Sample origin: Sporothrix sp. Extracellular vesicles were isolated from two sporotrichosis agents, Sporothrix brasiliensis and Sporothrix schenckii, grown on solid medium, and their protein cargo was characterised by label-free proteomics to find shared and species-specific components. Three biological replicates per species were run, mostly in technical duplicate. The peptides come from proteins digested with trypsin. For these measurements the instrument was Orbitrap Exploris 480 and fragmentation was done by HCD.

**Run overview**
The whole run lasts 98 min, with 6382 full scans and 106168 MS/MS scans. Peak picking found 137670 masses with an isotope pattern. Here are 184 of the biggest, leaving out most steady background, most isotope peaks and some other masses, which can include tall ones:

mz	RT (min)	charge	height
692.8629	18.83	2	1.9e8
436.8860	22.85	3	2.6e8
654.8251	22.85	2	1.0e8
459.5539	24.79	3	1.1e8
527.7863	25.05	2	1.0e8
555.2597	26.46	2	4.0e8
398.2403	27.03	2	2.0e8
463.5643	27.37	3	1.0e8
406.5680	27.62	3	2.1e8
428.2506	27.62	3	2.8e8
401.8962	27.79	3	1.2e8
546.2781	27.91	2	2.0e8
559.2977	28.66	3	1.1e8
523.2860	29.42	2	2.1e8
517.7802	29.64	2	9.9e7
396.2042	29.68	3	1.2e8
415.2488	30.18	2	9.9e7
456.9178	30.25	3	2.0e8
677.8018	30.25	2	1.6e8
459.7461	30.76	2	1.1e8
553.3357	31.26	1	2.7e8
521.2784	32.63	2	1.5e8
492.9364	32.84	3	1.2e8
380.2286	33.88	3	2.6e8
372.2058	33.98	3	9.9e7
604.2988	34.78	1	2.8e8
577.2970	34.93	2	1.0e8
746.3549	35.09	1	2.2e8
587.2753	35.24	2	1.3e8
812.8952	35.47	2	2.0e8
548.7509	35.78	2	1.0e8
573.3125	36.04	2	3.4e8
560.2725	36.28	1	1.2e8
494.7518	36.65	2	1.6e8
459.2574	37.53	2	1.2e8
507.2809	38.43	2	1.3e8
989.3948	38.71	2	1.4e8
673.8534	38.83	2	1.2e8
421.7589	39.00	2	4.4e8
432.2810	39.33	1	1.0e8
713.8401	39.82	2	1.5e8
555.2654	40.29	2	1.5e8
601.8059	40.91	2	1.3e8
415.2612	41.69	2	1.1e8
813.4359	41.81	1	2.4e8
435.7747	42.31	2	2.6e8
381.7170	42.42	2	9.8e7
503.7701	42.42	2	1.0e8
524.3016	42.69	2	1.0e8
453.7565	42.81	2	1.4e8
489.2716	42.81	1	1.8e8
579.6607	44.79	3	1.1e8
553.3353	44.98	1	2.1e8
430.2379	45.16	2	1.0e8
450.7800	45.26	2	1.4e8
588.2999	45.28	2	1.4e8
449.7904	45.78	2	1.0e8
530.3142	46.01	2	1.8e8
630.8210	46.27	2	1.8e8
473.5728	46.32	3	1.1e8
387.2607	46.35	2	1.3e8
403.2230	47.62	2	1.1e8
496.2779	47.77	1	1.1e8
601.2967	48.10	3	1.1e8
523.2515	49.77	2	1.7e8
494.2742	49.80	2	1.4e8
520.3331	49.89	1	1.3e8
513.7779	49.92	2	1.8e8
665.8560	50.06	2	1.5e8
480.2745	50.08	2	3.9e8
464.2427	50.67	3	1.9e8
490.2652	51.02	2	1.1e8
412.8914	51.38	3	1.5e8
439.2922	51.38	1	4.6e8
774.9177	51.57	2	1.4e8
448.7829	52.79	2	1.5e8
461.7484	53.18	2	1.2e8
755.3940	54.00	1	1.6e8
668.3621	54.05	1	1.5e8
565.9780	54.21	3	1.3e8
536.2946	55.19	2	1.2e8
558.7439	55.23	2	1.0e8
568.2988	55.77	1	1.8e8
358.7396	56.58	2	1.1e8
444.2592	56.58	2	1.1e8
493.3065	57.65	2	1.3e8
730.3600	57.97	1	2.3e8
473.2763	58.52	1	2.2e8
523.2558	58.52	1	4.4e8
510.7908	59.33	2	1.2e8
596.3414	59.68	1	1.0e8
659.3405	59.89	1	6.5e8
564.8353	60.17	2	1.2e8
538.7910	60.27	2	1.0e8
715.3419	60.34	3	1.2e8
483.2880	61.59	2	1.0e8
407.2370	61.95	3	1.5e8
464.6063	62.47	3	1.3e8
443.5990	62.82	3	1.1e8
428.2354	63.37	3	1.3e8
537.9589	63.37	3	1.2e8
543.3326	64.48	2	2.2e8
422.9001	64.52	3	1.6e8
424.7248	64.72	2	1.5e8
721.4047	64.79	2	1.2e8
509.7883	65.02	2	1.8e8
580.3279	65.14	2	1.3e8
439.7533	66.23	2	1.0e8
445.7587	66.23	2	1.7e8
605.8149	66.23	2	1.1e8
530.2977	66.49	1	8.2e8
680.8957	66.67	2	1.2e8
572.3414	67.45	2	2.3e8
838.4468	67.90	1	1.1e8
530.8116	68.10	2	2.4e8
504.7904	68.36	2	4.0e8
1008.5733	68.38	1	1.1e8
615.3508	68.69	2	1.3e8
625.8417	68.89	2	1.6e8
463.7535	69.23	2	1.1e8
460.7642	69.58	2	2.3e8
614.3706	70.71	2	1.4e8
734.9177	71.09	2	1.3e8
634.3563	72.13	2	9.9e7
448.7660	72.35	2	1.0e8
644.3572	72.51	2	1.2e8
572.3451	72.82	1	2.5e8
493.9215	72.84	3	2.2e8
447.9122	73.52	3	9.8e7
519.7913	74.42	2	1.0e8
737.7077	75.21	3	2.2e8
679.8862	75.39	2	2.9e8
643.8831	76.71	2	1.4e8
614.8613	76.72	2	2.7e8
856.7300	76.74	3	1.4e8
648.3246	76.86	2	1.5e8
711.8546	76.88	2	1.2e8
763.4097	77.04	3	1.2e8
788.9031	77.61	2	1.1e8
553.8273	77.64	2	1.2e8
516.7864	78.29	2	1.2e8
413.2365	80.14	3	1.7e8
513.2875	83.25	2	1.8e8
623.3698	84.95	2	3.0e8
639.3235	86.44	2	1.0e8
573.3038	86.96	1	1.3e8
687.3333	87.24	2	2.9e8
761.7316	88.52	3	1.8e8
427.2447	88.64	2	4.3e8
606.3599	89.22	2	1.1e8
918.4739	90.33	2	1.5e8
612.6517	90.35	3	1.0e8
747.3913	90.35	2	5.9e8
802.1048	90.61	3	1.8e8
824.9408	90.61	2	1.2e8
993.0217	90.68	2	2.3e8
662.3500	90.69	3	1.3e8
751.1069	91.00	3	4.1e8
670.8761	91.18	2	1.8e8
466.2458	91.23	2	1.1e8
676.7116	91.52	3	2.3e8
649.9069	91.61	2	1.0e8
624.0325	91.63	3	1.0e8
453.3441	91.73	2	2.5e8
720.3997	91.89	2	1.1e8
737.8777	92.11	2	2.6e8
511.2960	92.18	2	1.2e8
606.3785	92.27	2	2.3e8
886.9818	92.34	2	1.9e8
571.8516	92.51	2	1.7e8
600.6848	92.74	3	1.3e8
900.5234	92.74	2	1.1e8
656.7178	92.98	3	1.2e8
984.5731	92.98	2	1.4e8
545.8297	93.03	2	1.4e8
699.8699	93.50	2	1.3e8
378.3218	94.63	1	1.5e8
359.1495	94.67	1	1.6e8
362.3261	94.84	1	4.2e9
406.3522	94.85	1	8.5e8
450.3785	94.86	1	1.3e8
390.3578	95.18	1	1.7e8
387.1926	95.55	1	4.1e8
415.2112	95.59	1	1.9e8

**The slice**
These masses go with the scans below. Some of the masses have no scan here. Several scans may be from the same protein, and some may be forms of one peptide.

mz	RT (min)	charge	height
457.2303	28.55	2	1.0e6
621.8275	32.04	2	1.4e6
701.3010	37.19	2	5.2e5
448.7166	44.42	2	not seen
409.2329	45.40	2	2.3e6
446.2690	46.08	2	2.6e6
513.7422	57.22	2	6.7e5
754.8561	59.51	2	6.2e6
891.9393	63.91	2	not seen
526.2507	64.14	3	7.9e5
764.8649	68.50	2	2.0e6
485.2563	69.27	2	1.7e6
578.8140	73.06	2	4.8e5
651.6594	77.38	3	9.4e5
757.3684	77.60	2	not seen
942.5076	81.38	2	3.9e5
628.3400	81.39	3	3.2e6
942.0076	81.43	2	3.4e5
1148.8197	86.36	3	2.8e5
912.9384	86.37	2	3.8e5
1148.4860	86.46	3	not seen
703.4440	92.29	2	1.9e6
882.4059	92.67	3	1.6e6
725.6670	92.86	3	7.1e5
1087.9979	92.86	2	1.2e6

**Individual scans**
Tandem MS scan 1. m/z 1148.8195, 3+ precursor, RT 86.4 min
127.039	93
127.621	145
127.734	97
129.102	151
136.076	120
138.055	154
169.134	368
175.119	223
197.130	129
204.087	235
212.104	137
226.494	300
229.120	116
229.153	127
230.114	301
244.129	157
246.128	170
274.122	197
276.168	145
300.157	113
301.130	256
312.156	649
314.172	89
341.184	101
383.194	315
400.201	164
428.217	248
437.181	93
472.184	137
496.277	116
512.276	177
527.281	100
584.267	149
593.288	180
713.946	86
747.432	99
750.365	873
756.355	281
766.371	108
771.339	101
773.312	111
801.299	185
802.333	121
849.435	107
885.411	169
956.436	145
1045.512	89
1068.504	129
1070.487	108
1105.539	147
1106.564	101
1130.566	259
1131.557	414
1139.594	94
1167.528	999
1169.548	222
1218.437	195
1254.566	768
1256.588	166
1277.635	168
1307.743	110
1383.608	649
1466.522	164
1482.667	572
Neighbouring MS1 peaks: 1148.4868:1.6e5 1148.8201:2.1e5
Peaks accounted for:
- y1 +R, 175.119
- y2 +T, 276.168
- y5 +STE, 593.288
- y6 +Y, 756.355
- y7 +E, 885.411
- y8 +A, 956.436
- y9 +N, 1070.487
- y10 +P, 1167.528
- y10^2, 584.267
- y11 +S, 1254.566
- y12 +E, 1383.608
- y13 +V, 1482.667
- b2 +C[Carbamidomethyl]I, 274.122
- b3 +Y, 437.181
- b6 +C[Carbamidomethyl]GF, 801.299
- b9 +C[Carbamidomethyl]QE, 1218.437
- a2, 246.128
- a6, 773.312
- int. DAI, 300.157
- int. PVD, 312.156
- int. PVDA, 383.194
- int. C[Carbamidomethyl]PVD, 472.184
- int. PVDAI, 496.277
- imm Y, 136.076
Proposed sequence: C[Carbamidomethyl]IYC[Carbamidomethyl]GFC[Carbamidomethyl]QESC[Carbamidomethyl]PVDAIVESPNAEYSTETR via the M+2 peak, 0.99

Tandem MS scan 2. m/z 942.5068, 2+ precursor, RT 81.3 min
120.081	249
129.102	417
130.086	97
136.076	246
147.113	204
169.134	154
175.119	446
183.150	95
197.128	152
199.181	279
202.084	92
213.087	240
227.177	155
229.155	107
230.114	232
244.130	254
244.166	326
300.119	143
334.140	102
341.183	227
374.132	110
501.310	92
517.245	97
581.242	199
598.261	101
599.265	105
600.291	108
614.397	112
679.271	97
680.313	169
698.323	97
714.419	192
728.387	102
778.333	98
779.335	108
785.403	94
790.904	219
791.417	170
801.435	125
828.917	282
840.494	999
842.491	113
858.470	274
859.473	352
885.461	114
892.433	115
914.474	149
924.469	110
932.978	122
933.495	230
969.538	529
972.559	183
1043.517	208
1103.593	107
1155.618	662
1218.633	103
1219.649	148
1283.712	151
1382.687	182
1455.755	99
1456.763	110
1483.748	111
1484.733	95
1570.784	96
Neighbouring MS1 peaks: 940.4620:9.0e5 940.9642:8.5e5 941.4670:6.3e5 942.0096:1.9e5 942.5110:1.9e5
Peaks accounted for:
- y1 +R, 175.119
- y5, 501.310
- y6 +L, 614.397
- y8 +PE, 840.494
- y9 +E, 969.538
- y10 +W, 1155.618
- y11 +K, 1283.712
- y13 +GD, 1455.755
- y14^2 +N, 785.403
- y15^2 +S, 828.917
- y16^2 +L, 885.461
- b2 +LL, 227.177
- b6, 600.291
- b7 +K, 728.387
- b8 +W, 914.474
- b9 +E, 1043.517
- b12 +PEL, 1382.687
- a2, 199.181
- prec-NH3^2, 933.495
- int. SN, 202.084
- int. DK, 244.130
- int. SNGD, 374.132
- y13+i, 1456.763
Proposed sequence: LLSNGDKWEPELAAAIR via the M+1 peak, 0.99

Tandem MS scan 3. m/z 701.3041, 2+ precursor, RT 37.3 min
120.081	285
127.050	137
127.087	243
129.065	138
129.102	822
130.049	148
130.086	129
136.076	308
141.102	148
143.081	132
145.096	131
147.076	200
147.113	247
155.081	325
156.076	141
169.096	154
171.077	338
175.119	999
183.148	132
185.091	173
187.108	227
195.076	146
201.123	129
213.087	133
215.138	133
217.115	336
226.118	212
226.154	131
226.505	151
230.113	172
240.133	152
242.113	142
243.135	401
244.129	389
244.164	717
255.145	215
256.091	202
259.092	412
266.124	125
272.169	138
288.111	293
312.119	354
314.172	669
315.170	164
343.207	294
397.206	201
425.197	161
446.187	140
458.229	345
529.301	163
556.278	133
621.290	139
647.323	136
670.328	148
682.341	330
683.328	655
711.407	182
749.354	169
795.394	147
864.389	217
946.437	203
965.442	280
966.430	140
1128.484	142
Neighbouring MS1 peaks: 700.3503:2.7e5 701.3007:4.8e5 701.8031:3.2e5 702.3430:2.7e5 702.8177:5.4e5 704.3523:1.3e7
Peaks accounted for:
- y1 +R, 175.119
- y5, 621.290
- y6 +Q, 749.354
- y7 +D, 864.389
- y8 +T, 965.442
- y9 +Y, 1128.484
- b2-H2O, 127.050
- b3-H2O, 256.091
- imm Y, 136.076
Proposed sequence: GSEYTDQMTVDR, 0.90

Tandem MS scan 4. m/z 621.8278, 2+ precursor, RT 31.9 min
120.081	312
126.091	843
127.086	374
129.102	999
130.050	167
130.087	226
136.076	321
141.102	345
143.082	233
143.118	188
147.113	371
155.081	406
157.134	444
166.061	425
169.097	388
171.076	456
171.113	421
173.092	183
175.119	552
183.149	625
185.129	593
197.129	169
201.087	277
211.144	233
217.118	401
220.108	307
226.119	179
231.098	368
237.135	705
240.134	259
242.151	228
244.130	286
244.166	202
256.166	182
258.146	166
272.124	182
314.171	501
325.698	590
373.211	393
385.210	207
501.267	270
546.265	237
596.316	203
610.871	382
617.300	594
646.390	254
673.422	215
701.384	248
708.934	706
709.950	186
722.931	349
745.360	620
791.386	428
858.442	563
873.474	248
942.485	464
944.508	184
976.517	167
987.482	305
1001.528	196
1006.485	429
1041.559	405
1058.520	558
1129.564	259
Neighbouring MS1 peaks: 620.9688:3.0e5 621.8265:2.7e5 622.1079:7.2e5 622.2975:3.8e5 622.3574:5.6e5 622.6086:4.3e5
Peaks accounted for:
- y1 +R, 175.119
- y4 +QEN, 546.265
- y5 +A, 617.300
- y6 +Q, 745.360
- y7 +L, 858.442
- y8 +E, 987.482
- y9 +A, 1058.520
- y10 +A, 1129.564
- b2 +LA, 185.129
- b3 +A, 256.166
- b4 +E, 385.210
- a2, 157.134
- int. AAE, 272.124
- int. AEL, 314.171
Proposed sequence: LAAELQAQENR, 0.99

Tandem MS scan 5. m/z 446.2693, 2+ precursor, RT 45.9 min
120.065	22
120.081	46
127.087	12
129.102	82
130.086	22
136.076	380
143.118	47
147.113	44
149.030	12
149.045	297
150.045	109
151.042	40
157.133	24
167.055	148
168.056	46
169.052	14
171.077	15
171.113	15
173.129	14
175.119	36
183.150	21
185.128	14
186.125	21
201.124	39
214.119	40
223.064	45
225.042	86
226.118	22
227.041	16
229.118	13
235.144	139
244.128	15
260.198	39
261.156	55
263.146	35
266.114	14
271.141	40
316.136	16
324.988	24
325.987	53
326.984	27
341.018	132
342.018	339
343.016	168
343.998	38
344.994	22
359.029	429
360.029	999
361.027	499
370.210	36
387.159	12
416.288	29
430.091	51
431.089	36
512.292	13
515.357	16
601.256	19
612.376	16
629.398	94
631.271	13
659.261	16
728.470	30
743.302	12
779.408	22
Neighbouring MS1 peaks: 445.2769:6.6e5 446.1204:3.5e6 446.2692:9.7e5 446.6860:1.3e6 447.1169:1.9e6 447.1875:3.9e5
Peaks accounted for:
- y1 +K, 147.113
- y2 +L, 260.198
- y4 +GV, 416.288
- y5 +V, 515.357
- y6 +N, 629.398
- y7 +V, 728.470
- y1-H2O, 129.102
- y1-NH3, 130.086
- y6-NH3, 612.376
- a2, 235.144
- imm Y, 136.076
Proposed sequence: YVNVGVLK, 0.99

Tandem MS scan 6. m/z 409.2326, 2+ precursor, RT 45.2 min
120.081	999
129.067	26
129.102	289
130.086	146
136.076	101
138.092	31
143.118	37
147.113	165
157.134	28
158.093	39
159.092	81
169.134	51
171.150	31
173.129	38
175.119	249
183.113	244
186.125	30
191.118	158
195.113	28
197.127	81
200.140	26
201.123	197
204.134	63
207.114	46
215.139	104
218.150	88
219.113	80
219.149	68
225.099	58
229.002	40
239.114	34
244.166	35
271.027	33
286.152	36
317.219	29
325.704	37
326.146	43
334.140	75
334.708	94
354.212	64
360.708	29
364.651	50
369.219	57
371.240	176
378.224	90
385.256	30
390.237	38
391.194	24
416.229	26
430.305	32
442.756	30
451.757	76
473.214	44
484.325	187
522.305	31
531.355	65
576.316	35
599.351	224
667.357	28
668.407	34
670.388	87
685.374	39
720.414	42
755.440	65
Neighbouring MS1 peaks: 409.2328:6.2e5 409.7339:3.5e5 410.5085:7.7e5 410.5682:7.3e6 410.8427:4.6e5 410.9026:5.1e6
Peaks accounted for:
- y1 +R, 175.119
- y3 +PV, 371.240
- y4 +I, 484.325
- y5 +D, 599.351
- y6 +A, 670.388
- b2 +FA, 219.113
- b3 +D, 334.140
- y1-NH3, 158.093
- y3-NH3, 354.212
- a2, 191.118
- int. PV-CO, 169.134
- int. PV, 197.127
- imm F, 120.081
Proposed sequence: FADIPVR, 0.95

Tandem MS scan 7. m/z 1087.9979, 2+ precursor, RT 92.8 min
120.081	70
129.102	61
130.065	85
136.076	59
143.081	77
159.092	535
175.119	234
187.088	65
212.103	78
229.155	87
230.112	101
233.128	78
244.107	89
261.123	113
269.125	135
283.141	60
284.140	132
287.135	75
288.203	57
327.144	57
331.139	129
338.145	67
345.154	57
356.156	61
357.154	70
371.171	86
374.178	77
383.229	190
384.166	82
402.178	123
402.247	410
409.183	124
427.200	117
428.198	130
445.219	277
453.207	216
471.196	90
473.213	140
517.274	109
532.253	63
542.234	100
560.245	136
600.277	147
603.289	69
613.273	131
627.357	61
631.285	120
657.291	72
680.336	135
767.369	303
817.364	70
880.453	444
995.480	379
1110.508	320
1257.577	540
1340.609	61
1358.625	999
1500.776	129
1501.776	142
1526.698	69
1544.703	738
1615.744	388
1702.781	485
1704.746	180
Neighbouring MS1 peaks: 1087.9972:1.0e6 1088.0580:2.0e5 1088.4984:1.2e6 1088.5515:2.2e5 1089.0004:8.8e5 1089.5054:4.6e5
Peaks accounted for:
- y1 +R, 175.119
- y2 +L, 288.203
- y3 +N, 402.247
- y4 +D, 517.274
- y5 +Y, 680.336
- y6 +S, 767.369
- y7 +L, 880.453
- y8 +D, 995.480
- y9 +D, 1110.508
- y10 +F, 1257.577
- y11 +T, 1358.625
- y12 +W, 1544.703
- y13 +A, 1615.744
- y14 +S, 1702.781
- b2 +AA, 143.081
- b3 +S, 230.112
- b4 +G, 287.135
- b5 +W, 473.213
- b6 +S, 560.245
- b7 +A, 631.285
- b8 +W, 817.364
- y11-H2O, 1340.609
- y12-H2O, 1526.698
- b3-H2O, 212.103
- b4-H2O, 269.125
- b6-H2O, 542.234
- b7-H2O, 613.273
- a5, 445.219
- a6, 532.253
- a7, 603.289
- int. GW, 244.107
- int. WSA-H2O, 327.144
- int. SGW, 331.139
- int. WSA, 345.154
- int. ASGW, 402.178
- imm F, 120.081
- imm Y, 136.076
- imm W, 159.092
Proposed sequence: AASGWSAWTFDDLSYDNLR, 0.99

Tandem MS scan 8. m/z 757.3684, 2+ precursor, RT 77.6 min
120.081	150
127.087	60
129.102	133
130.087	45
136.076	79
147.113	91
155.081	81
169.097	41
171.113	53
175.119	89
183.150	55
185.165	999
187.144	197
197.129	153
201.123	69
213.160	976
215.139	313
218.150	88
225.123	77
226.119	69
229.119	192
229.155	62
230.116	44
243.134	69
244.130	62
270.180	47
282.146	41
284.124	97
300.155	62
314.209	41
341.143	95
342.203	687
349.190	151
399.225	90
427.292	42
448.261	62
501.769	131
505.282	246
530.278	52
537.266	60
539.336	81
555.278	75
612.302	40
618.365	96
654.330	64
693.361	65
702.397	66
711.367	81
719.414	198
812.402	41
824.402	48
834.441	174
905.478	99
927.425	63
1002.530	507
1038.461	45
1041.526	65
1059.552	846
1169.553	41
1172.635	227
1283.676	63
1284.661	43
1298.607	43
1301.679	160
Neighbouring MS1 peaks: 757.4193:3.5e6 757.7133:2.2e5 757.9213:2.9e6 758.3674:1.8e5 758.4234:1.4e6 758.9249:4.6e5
Peaks accounted for:
- y1 +R, 175.119
- y6, 812.402
- y7 +D, 927.425
- y9 +EI, 1169.553
- y10 +E, 1298.607
- b2 +TL, 215.139
- b2-H2O, 197.129
- a2, 187.144
- imm Y, 136.076
Proposed sequence: TLEEIDTMYLER via the M+1 peak, 0.75

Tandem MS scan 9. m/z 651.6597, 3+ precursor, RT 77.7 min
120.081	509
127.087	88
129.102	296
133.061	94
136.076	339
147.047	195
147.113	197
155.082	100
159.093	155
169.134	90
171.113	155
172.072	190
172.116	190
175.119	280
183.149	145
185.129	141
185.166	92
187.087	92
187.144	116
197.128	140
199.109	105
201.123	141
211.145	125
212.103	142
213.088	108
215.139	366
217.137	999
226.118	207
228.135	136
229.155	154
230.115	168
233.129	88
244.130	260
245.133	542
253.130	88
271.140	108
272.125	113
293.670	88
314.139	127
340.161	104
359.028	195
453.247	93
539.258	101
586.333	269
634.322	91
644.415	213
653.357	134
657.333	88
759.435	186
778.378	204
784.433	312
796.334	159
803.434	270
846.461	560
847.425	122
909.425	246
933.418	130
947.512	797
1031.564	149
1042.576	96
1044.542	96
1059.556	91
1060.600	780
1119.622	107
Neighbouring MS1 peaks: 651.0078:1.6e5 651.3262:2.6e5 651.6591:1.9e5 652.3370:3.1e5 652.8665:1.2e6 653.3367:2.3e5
Peaks accounted for:
- y1 +K, 147.113
- y5, 586.333
- y5^2, 293.670
- y7 +PT, 784.433
- y9 +PY, 1044.542
- b6, 796.334
- b7 +I, 909.425
- y1-H2O, 129.102
- imm Y, 136.076
- imm W, 159.093
Proposed sequence: [Carbamyl]-WLSDHNIPYPTPADRK, 0.40

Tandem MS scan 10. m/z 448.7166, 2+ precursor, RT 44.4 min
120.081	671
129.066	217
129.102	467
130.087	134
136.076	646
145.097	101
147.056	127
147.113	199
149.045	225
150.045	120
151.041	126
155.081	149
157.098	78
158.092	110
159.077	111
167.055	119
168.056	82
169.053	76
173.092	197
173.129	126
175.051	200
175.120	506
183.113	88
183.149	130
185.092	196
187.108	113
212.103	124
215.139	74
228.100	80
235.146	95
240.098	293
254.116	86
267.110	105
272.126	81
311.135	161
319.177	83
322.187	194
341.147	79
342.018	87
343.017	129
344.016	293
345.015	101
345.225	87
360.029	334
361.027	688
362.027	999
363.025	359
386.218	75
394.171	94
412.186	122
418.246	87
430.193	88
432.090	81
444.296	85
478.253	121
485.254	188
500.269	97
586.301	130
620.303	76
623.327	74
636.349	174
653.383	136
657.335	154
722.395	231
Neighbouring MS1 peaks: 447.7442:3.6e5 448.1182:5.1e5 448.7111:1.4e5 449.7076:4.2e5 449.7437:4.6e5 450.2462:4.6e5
Peaks accounted for:
- y1 +R, 175.120
- y2 +F, 322.187
- y3 +Y, 485.254
- y4 +T, 586.301
- y5 +A, 657.335
- b2 +[Gln->pyro-Glu]-QQ, 240.098
- b3 +A, 311.135
- b4 +T, 412.186
- y1-NH3, 158.092
- b4-H2O, 394.171
- a2, 212.103
- imm F, 120.081
- imm Y, 136.076
Proposed sequence: [Gln->pyro-Glu]-QQATYFR, 0.99

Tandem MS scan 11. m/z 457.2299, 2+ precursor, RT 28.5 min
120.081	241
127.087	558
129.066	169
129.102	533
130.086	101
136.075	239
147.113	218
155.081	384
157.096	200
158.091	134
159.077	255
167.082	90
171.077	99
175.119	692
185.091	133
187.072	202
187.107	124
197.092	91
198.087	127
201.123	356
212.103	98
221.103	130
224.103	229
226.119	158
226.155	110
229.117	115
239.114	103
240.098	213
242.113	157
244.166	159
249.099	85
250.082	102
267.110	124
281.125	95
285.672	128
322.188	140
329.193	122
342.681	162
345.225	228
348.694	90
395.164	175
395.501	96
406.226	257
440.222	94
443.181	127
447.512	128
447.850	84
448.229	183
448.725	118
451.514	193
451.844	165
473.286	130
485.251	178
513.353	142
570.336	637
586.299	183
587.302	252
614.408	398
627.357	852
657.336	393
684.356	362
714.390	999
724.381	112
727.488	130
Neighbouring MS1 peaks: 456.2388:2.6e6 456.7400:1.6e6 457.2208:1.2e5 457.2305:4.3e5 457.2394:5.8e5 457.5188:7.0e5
Compared with scan 10, the neutral mass is about 17.03 Da heavier. The peaks in common include scan 10's y1, y2, y3, y4 and y5.
Peaks accounted for:
- y1 +R, 175.119
- y2 +F, 322.188
- y3 +Y, 485.251
- y4 +T, 586.299
- y5 +A, 657.336
- y1-NH3, 158.091
- b2-H2O, 239.114
- b2-NH3, 240.098
- prec-H2O^2, 448.229
- imm F, 120.081
- imm Y, 136.075
Proposed sequence: QQATYFR, 0.99

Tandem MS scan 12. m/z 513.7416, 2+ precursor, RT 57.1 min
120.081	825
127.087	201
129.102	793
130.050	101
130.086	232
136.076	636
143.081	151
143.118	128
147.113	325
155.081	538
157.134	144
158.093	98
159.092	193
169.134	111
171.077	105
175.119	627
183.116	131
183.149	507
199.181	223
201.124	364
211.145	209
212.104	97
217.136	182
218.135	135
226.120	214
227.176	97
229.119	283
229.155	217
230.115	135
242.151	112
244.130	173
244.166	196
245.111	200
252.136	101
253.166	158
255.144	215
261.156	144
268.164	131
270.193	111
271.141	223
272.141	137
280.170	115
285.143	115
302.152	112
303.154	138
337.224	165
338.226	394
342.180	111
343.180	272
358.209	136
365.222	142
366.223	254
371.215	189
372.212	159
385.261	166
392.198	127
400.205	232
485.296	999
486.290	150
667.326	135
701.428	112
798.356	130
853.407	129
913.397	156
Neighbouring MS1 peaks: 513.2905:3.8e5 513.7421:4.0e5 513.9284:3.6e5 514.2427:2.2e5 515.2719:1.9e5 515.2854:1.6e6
Peaks accounted for:
- y1 +K, 147.113
- y2 +N, 261.156
- y3 +M, 392.198
- y5 +FQ, 667.326
- y6 +M, 798.356
- y7 +D, 913.397
- b2 +ID, 229.119
- y1-H2O, 129.102
- y1-NH3, 130.086
- y2-NH3, 244.130
- a2, 201.124
- imm F, 120.081
Proposed sequence: IDMFQMNK, 0.99

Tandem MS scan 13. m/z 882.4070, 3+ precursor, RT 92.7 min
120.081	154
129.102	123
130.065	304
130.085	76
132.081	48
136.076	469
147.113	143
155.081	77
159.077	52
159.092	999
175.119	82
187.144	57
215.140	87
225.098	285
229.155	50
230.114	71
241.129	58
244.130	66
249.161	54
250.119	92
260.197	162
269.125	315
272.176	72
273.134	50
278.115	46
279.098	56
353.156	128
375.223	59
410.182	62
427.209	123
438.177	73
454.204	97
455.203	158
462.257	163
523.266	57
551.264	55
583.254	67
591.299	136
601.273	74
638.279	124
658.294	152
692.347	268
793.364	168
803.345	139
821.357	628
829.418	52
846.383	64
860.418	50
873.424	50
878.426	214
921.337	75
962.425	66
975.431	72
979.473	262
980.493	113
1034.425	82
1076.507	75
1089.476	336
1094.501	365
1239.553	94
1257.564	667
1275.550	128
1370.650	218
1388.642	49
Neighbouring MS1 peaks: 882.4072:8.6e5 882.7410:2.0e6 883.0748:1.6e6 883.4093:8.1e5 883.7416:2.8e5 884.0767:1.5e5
Peaks accounted for:
- y1 +K, 147.113
- y2 +L, 260.197
- y3 +D, 375.223
- y4 +S, 462.257
- y5 +E, 591.299
- y6 +T, 692.347
- y7 +W, 878.426
- y8 +T, 979.473
- y9 +D, 1094.501
- y10 +Y, 1257.564
- y11 +L, 1370.650
- b2 +SH, 225.098
- b3 +Q, 353.156
- b4 +T, 454.204
- b5 +F, 601.273
- b6 +G, 658.294
- b7 +Y, 821.357
- b9 +PG, 975.431
- b10 +N, 1089.476
- b11 +W, 1275.550
- b11^2, 638.279
- b12 +L, 1388.642
- y1-H2O, 129.102
- y1-NH3, 130.085
- y7-H2O, 860.418
- y10-H2O, 1239.553
- b7-H2O, 803.345
- a7, 793.364
- int. PG, 155.081
- int. QT, 230.114
- int. PGN, 269.125
- int. YD, 279.098
- int. PGNW, 455.203
- imm F, 120.081
- imm Y, 136.076
- imm W, 159.092
Proposed sequence: SHQTFGYPGNWLYDTWTESDLK, 0.99

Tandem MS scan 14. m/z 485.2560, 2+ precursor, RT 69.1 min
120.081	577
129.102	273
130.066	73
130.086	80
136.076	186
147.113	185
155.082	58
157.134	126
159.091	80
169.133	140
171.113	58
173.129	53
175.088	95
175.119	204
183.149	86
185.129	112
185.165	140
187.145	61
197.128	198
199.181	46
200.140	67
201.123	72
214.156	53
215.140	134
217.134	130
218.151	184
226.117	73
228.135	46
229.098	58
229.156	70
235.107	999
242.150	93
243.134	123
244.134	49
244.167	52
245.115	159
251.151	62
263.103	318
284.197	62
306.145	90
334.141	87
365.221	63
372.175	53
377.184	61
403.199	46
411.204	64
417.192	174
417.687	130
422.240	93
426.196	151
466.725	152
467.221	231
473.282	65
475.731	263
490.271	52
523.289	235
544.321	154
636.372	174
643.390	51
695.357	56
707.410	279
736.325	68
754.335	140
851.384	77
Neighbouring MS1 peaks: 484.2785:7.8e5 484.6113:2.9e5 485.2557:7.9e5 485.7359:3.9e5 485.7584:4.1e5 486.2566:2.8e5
Peaks accounted for:
- y1 +K, 147.113
- y2 +A, 218.151
- y3 +F, 365.221
- y4 +G, 422.240
- y5 +T, 523.289
- y6 +I, 636.372
- y7 +A, 707.410
- b2 +DF, 263.103
- b3 +A, 334.141
- y1-H2O, 129.102
- y1-NH3, 130.086
- y2-H2O, 200.140
- y2-NH3, 201.123
- a2, 235.107
- a3, 306.145
- int. TGFA, 377.184
- imm F, 120.081
Proposed sequence: DFAITGFAK, 0.99

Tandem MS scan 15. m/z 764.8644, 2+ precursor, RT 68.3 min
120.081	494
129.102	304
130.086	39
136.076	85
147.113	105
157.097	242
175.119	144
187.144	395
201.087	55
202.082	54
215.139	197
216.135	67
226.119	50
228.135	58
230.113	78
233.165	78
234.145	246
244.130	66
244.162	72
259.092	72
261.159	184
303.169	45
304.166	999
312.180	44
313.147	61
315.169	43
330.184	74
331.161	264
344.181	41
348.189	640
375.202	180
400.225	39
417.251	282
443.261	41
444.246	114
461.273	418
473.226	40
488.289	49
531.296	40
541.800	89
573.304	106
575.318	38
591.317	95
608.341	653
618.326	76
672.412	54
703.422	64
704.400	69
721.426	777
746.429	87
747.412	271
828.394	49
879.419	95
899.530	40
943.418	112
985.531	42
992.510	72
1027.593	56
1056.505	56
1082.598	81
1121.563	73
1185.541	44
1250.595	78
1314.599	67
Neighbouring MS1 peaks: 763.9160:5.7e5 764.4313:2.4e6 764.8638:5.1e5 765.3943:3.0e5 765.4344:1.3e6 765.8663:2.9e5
Peaks accounted for:
- y1 +R, 175.119
- y2 +E, 304.166
- y3 +L, 417.251
- y6 +TM[Oxidation]Y, 828.394
- y7 +D, 943.418
- y8 +I, 1056.505
- y9 +E, 1185.541
- y10 +E, 1314.599
- b2 +TL, 215.139
- b3 +E, 344.181
- b4 +E, 473.226
- y3-NH3, 400.225
- y7-CH4SO, 879.419
- y8-CH4SO, 992.510
- y10-CH4SO, 1250.595
- a2, 187.144
- imm Y, 136.076
Proposed sequence: TLEEIDTM[Oxidation]YLER, 0.99

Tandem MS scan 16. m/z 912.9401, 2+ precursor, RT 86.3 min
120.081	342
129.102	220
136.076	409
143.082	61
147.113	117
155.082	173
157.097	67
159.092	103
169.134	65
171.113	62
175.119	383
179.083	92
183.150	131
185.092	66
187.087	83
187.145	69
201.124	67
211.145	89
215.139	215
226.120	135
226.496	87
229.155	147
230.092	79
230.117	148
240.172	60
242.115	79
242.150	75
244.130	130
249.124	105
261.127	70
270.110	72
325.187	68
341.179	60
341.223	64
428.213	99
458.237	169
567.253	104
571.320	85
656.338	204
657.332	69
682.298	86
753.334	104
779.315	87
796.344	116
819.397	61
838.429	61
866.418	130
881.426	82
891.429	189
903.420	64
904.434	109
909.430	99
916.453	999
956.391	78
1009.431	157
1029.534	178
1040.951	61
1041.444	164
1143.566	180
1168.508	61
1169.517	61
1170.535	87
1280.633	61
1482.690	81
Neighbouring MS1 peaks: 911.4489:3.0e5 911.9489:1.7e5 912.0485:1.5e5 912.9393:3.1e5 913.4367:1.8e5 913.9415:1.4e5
Peaks accounted for:
- y1 +R, 175.119
- y4 +PAD, 458.237
- y6 +PT, 656.338
- y7 +Y, 819.397
- y8 +P, 916.453
- y9 +I, 1029.534
- y10 +N, 1143.566
- y11 +H, 1280.633
- y13 +SD, 1482.690
- b1 +[Carbamyl]-W, 230.092
- b5, 682.298
- b6 +N, 796.344
- b7 +I, 909.430
- b9 +PY, 1169.517
- b6-NH3, 779.315
- a7, 881.426
- prec-NH3^2, 904.434
- int. IP-CO, 183.150
- int. LS, 201.124
- int. IP, 211.145
- int. NIP, 325.187
- imm Y, 136.076
- imm W, 159.092
Proposed sequence: [Carbamyl]-WLSDHNIPYPTPADR, 0.90

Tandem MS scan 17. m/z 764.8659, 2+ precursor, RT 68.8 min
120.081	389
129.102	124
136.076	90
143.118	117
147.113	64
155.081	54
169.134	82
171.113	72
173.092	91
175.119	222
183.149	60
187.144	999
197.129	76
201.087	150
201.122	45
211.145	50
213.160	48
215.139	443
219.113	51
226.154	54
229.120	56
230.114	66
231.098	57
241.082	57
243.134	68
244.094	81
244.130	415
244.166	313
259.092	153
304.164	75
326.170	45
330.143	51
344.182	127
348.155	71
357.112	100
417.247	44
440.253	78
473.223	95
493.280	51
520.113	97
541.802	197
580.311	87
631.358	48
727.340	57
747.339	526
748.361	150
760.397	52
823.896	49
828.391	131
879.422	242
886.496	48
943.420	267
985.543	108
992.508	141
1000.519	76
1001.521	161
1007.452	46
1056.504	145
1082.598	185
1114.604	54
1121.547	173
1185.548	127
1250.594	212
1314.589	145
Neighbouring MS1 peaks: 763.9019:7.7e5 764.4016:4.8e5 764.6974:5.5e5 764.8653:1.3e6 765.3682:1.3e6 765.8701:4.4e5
The same precursor as scan 15. Shared peaks include scan 15's y1, y2, y3, y6, y7, y8, y9 and y10.
Peaks accounted for:
- y1 +R, 175.119
- y2 +E, 304.164
- y3 +L, 417.247
- y4 +Y, 580.311
- y5 +M[Oxidation], 727.340
- y6 +T, 828.391
- y7 +D, 943.420
- y8 +I, 1056.504
- y9 +E, 1185.548
- y10 +E, 1314.589
- b2 +TL, 215.139
- b3 +E, 344.182
- b4 +E, 473.223
- y7-CH4SO, 879.422
- y8-CH4SO, 992.508
- y9-CH4SO, 1121.547
- y10-CH4SO, 1250.594
- b2-H2O, 197.129
- b3-H2O, 326.170
- a2, 187.144
- imm Y, 136.076
Proposed sequence: TLEEIDTM[Oxidation]YLER, 0.99

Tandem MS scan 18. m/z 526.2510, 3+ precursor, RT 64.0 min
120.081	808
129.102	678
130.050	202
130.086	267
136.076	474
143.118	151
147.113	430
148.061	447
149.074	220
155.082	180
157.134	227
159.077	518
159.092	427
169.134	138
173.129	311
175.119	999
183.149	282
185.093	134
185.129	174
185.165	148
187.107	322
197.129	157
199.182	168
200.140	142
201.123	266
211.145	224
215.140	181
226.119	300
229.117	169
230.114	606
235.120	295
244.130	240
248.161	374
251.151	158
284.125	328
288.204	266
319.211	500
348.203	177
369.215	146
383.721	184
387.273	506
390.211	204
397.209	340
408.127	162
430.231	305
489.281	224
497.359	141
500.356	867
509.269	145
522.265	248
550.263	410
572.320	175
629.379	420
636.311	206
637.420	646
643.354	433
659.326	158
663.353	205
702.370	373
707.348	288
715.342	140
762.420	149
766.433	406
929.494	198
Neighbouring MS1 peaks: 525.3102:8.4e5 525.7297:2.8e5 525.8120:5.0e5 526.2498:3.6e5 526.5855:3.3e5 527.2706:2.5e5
Peaks accounted for:
- y1 +R, 175.119
- y5, 629.379
- y6 +H, 766.433
- y6^2, 383.721
- y7 +Y, 929.494
- y10^2 +SDW, 659.326
- imm Y, 136.076
- imm W, 159.092
Proposed sequence: MQSDWYHNVLQR, 0.80

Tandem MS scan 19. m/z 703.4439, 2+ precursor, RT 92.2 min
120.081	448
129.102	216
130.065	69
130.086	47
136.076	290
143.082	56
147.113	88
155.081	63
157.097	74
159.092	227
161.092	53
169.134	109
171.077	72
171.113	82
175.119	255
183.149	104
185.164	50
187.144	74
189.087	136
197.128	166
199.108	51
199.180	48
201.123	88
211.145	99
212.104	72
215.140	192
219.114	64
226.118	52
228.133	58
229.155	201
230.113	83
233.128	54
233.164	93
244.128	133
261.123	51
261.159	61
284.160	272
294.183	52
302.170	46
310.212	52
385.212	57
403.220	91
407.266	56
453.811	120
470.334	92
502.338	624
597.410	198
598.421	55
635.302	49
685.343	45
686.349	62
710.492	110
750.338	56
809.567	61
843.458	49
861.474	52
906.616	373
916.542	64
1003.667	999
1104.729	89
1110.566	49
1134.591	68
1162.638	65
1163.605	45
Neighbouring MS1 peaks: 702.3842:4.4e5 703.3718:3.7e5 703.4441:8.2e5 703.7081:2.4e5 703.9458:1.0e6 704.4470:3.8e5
Peaks accounted for:
- y1 +R, 175.119
- y5, 597.410
- y6 +L, 710.492
- y7 +V, 809.567
- y8 +P, 906.616
- y8^2, 453.811
- y9 +P, 1003.667
- y9^2, 502.338
- b2 +ST, 189.087
- b3 +L, 302.170
- b4 +T, 403.220
- b2-H2O, 171.077
- b3-H2O, 284.160
- b4-H2O, 385.212
- a2, 161.092
- int. PV-CO, 169.134
- int. TP-CO, 171.113
- int. LP-CO, 183.149
- int. TL-CO, 187.144
- int. PV, 197.128
- int. TP, 199.108
- int. LP, 211.145
- int. TL, 215.140
- int. PPV, 294.183
- int. PVL, 310.212
- int. PPVL, 407.266
Proposed sequence: STLTPPVLPLLVR, 0.99

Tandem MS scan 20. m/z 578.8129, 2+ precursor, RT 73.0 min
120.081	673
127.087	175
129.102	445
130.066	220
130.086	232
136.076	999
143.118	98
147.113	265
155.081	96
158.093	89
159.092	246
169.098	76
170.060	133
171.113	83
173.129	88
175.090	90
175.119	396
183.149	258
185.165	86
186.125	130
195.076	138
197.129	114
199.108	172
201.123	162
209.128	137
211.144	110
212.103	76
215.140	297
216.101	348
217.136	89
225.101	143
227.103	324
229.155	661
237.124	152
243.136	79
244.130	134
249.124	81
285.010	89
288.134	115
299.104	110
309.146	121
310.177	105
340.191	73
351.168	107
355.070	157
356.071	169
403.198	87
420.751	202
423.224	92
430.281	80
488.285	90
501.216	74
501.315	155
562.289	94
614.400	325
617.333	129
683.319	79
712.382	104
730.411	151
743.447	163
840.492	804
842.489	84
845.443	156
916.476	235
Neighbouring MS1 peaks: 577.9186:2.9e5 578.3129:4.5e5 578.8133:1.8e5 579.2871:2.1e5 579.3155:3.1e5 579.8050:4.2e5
Peaks accounted for:
- y1 +R, 175.119
- y4 +AAI, 430.281
- y5 +A, 501.315
- y6 +L, 614.400
- y7 +E, 743.447
- y8 +P, 840.492
- y8^2, 420.751
- y1-NH3, 158.093
- a2, 288.134
- imm W, 159.092
Proposed sequence: WEPELAAAIR via the M+1 peak, 0.99

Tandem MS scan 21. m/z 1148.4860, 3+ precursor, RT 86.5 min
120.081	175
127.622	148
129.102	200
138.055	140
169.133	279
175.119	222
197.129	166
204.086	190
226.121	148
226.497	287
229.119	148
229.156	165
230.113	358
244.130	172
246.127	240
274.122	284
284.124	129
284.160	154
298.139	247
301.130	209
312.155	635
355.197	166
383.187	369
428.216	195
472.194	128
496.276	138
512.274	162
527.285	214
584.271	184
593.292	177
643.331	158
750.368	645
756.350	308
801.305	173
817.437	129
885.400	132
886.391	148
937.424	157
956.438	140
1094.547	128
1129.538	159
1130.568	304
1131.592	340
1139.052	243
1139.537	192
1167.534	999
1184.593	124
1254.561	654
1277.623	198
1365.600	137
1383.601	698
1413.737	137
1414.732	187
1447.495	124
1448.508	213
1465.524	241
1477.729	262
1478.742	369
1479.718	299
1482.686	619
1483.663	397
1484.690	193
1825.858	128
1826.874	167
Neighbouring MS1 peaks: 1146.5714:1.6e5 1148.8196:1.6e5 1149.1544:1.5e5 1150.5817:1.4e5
Peaks accounted for:
- y1 +R, 175.119
- y5, 593.292
- y6 +Y, 756.350
- y7 +E, 885.400
- y8 +A, 956.438
- y10 +PN, 1167.534
- y10^2, 584.271
- y11 +S, 1254.561
- y12 +E, 1383.601
- y13 +V, 1482.686
- b2 +C[Carbamidomethyl]I, 274.122
- b6, 801.305
- b11, 1465.524
- y12-H2O, 1365.600
- b11-H2O, 1447.495
- b11-NH3, 1448.508
- a2, 246.127
- int. PVD, 312.155
- int. PVDAI, 496.276
- imm F, 120.081
Proposed sequence: C[Carbamidomethyl]IYC[Carbamidomethyl]GFC[Carbamidomethyl]QESC[Carbamidomethyl]PVDAIVESPNAEYSTETR via the M+1 peak, 0.90

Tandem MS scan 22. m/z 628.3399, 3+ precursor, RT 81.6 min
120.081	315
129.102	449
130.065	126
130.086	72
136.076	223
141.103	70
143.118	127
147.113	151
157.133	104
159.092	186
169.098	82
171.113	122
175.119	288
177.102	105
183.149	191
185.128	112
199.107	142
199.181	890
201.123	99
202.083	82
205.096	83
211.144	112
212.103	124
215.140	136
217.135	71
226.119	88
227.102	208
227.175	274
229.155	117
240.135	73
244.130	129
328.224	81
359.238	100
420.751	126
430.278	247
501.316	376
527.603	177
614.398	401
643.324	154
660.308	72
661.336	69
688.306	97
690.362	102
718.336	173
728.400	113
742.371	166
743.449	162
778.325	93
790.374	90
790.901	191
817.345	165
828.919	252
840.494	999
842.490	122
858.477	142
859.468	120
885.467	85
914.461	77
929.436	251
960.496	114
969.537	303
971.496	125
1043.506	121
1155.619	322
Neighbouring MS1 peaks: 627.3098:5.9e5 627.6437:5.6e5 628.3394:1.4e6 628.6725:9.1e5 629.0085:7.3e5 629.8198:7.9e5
Peaks accounted for:
- y1 +R, 175.119
- y3 +AI, 359.238
- y4 +A, 430.278
- y5 +A, 501.316
- y6 +L, 614.398
- y7 +E, 743.449
- y8 +P, 840.494
- y8^2, 420.751
- y9 +E, 969.537
- y10 +W, 1155.619
- y15^2, 828.919
- y16^2 +L, 885.467
- b2 +LL, 227.175
- b7, 728.400
- b9 +WE, 1043.506
- a2, 199.181
- int. LA-CO, 157.133
- int. LA, 185.128
- int. EP-CO, 199.107
- int. LS, 201.123
- int. SN, 202.083
- int. EP, 227.102
- int. DK, 244.130
- imm W, 159.092
Proposed sequence: LLSNGDKWEPELAAAIR, 0.99

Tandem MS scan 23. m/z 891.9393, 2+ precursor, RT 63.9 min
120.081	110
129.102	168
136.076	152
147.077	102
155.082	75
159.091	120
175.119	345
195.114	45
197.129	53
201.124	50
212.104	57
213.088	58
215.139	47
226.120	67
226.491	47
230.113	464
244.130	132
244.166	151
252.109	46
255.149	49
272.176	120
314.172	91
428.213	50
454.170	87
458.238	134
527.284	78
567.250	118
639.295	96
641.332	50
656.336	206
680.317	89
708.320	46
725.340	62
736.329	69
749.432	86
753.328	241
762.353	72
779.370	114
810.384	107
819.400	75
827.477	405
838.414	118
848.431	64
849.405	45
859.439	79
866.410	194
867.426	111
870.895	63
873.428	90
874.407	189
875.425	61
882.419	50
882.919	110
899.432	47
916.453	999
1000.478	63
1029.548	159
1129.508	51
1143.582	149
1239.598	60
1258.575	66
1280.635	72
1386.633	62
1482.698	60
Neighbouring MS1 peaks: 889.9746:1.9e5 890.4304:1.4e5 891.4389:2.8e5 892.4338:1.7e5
Peaks accounted for:
- y1 +R, 175.119
- y4 +PAD, 458.238
- y6 +PT, 656.336
- y7 +Y, 819.400
- y8 +P, 916.453
- y9 +I, 1029.548
- y10 +N, 1143.582
- y11 +H, 1280.635
- y13 +SD, 1482.698
- b5, 639.295
- b6 +N, 753.328
- b7 +I, 866.410
- y8-NH3, 899.432
- a2, 272.176
- a6, 725.340
- prec-H2O^2, 882.419
- prec-NH3^2, 882.919
- int. LS, 201.124
- int. HN, 252.109
- int. SDHN, 454.170
- imm Y, 136.076
- imm W, 159.091
Proposed sequence: WLSDHNIPYPTPADR via the M+1 peak, 0.99

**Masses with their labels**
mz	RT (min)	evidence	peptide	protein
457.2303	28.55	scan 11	QQATYFR	MSC1 protein (A0ABP0BGK9)
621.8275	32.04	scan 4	LAAELQAQENR	DM2 domain-containing protein (A0ABP0C4L4)
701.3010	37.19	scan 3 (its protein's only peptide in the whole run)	GSEYTDQMTVDR	ERF2 (rests on one peptide)
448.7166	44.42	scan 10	[Gln->pyro-Glu]-QQATYFR	MSC1 protein (A0ABP0BGK9)
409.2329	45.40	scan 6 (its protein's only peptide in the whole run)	FADIPVR	Mitochondrial outer membrane protein (A0ABP0ASQ5) (rests on one peptide)
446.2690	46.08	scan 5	YVNVGVLK	hrf1
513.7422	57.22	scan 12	IDMFQMNK	DM2 domain-containing protein (A0ABP0C4L4)
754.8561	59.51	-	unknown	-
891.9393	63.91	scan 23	WLSDHNIPYPTPADR via the M+1 peak	MSC1 protein (A0ABP0BGK9)
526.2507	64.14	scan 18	MQSDWYHNVLQR (uncertain)	Glutaminase (A0ABP0AYL6), if the peptide is right
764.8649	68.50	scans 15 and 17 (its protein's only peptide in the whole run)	TLEEIDTM[Oxidation]YLER	HXT5 (rests on one peptide)
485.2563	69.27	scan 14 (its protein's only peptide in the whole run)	DFAITGFAK	mge1 (rests on one peptide)
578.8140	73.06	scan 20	WEPELAAAIR via the M+1 peak	NdufS8
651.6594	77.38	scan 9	[Carbamyl]-WLSDHNIPYPTPADRK (only a guess)	MSC1 protein (A0ABP0BGK9), if the peptide is right
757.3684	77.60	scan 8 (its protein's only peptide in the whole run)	TLEEIDTMYLER via the M+1 peak (uncertain)	HXT5, if the peptide is right (rests on one peptide)
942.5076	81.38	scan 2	LLSNGDKWEPELAAAIR via the M+1 peak	NdufS8
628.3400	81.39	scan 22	LLSNGDKWEPELAAAIR	NdufS8
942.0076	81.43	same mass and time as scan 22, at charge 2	LLSNGDKWEPELAAAIR	NdufS8
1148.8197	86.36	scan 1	C[Carbamidomethyl]IYC[Carbamidomethyl]GFC[Carbamidomethyl]QESC[Carbamidomethyl]PVDAIVESPNAEYSTETR via the M+2 peak	NdufS8
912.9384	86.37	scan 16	[Carbamyl]-WLSDHNIPYPTPADR	MSC1 protein (A0ABP0BGK9)
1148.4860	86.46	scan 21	C[Carbamidomethyl]IYC[Carbamidomethyl]GFC[Carbamidomethyl]QESC[Carbamidomethyl]PVDAIVESPNAEYSTETR via the M+1 peak	NdufS8
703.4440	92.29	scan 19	STLTPPVLPLLVR	Glutaminase (A0ABP0AYL6)
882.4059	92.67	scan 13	SHQTFGYPGNWLYDTWTESDLK	MSC1 protein (A0ABP0BGK9)
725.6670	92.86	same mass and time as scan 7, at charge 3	AASGWSAWTFDDLSYDNLR	a variant or close relative of MSC1 protein (A0ABP0BGK9)
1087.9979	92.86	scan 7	AASGWSAWTFDDLSYDNLR	a variant or close relative of MSC1 protein (A0ABP0BGK9)

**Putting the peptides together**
- Scans 1, 2, 20, 21 and 22: 3 peptides of Ndufs8, ubiquinone oxidoreductase 23 kd subunit (NdufS8, A0ABP0CHT6, Sporothrix eucalyptigena). These scans cover residues 170-198 and 208-224 of its 230 residues.
- Scans 4 and 12: 2 peptides of DM2 domain-containing protein (SEUCBS140593_006137, A0ABP0C4L4, Sporothrix eucalyptigena). These scans cover residues 131-141 and 252-259 of its 271 residues.
- Scans 7, 10, 11, 13, 16 and 23: 4 peptides of MSC1 protein (SEUCBS140593_003619, A0ABP0BGK9, Sporothrix eucalyptigena) or of its close relatives. Scan 9 may belong here too.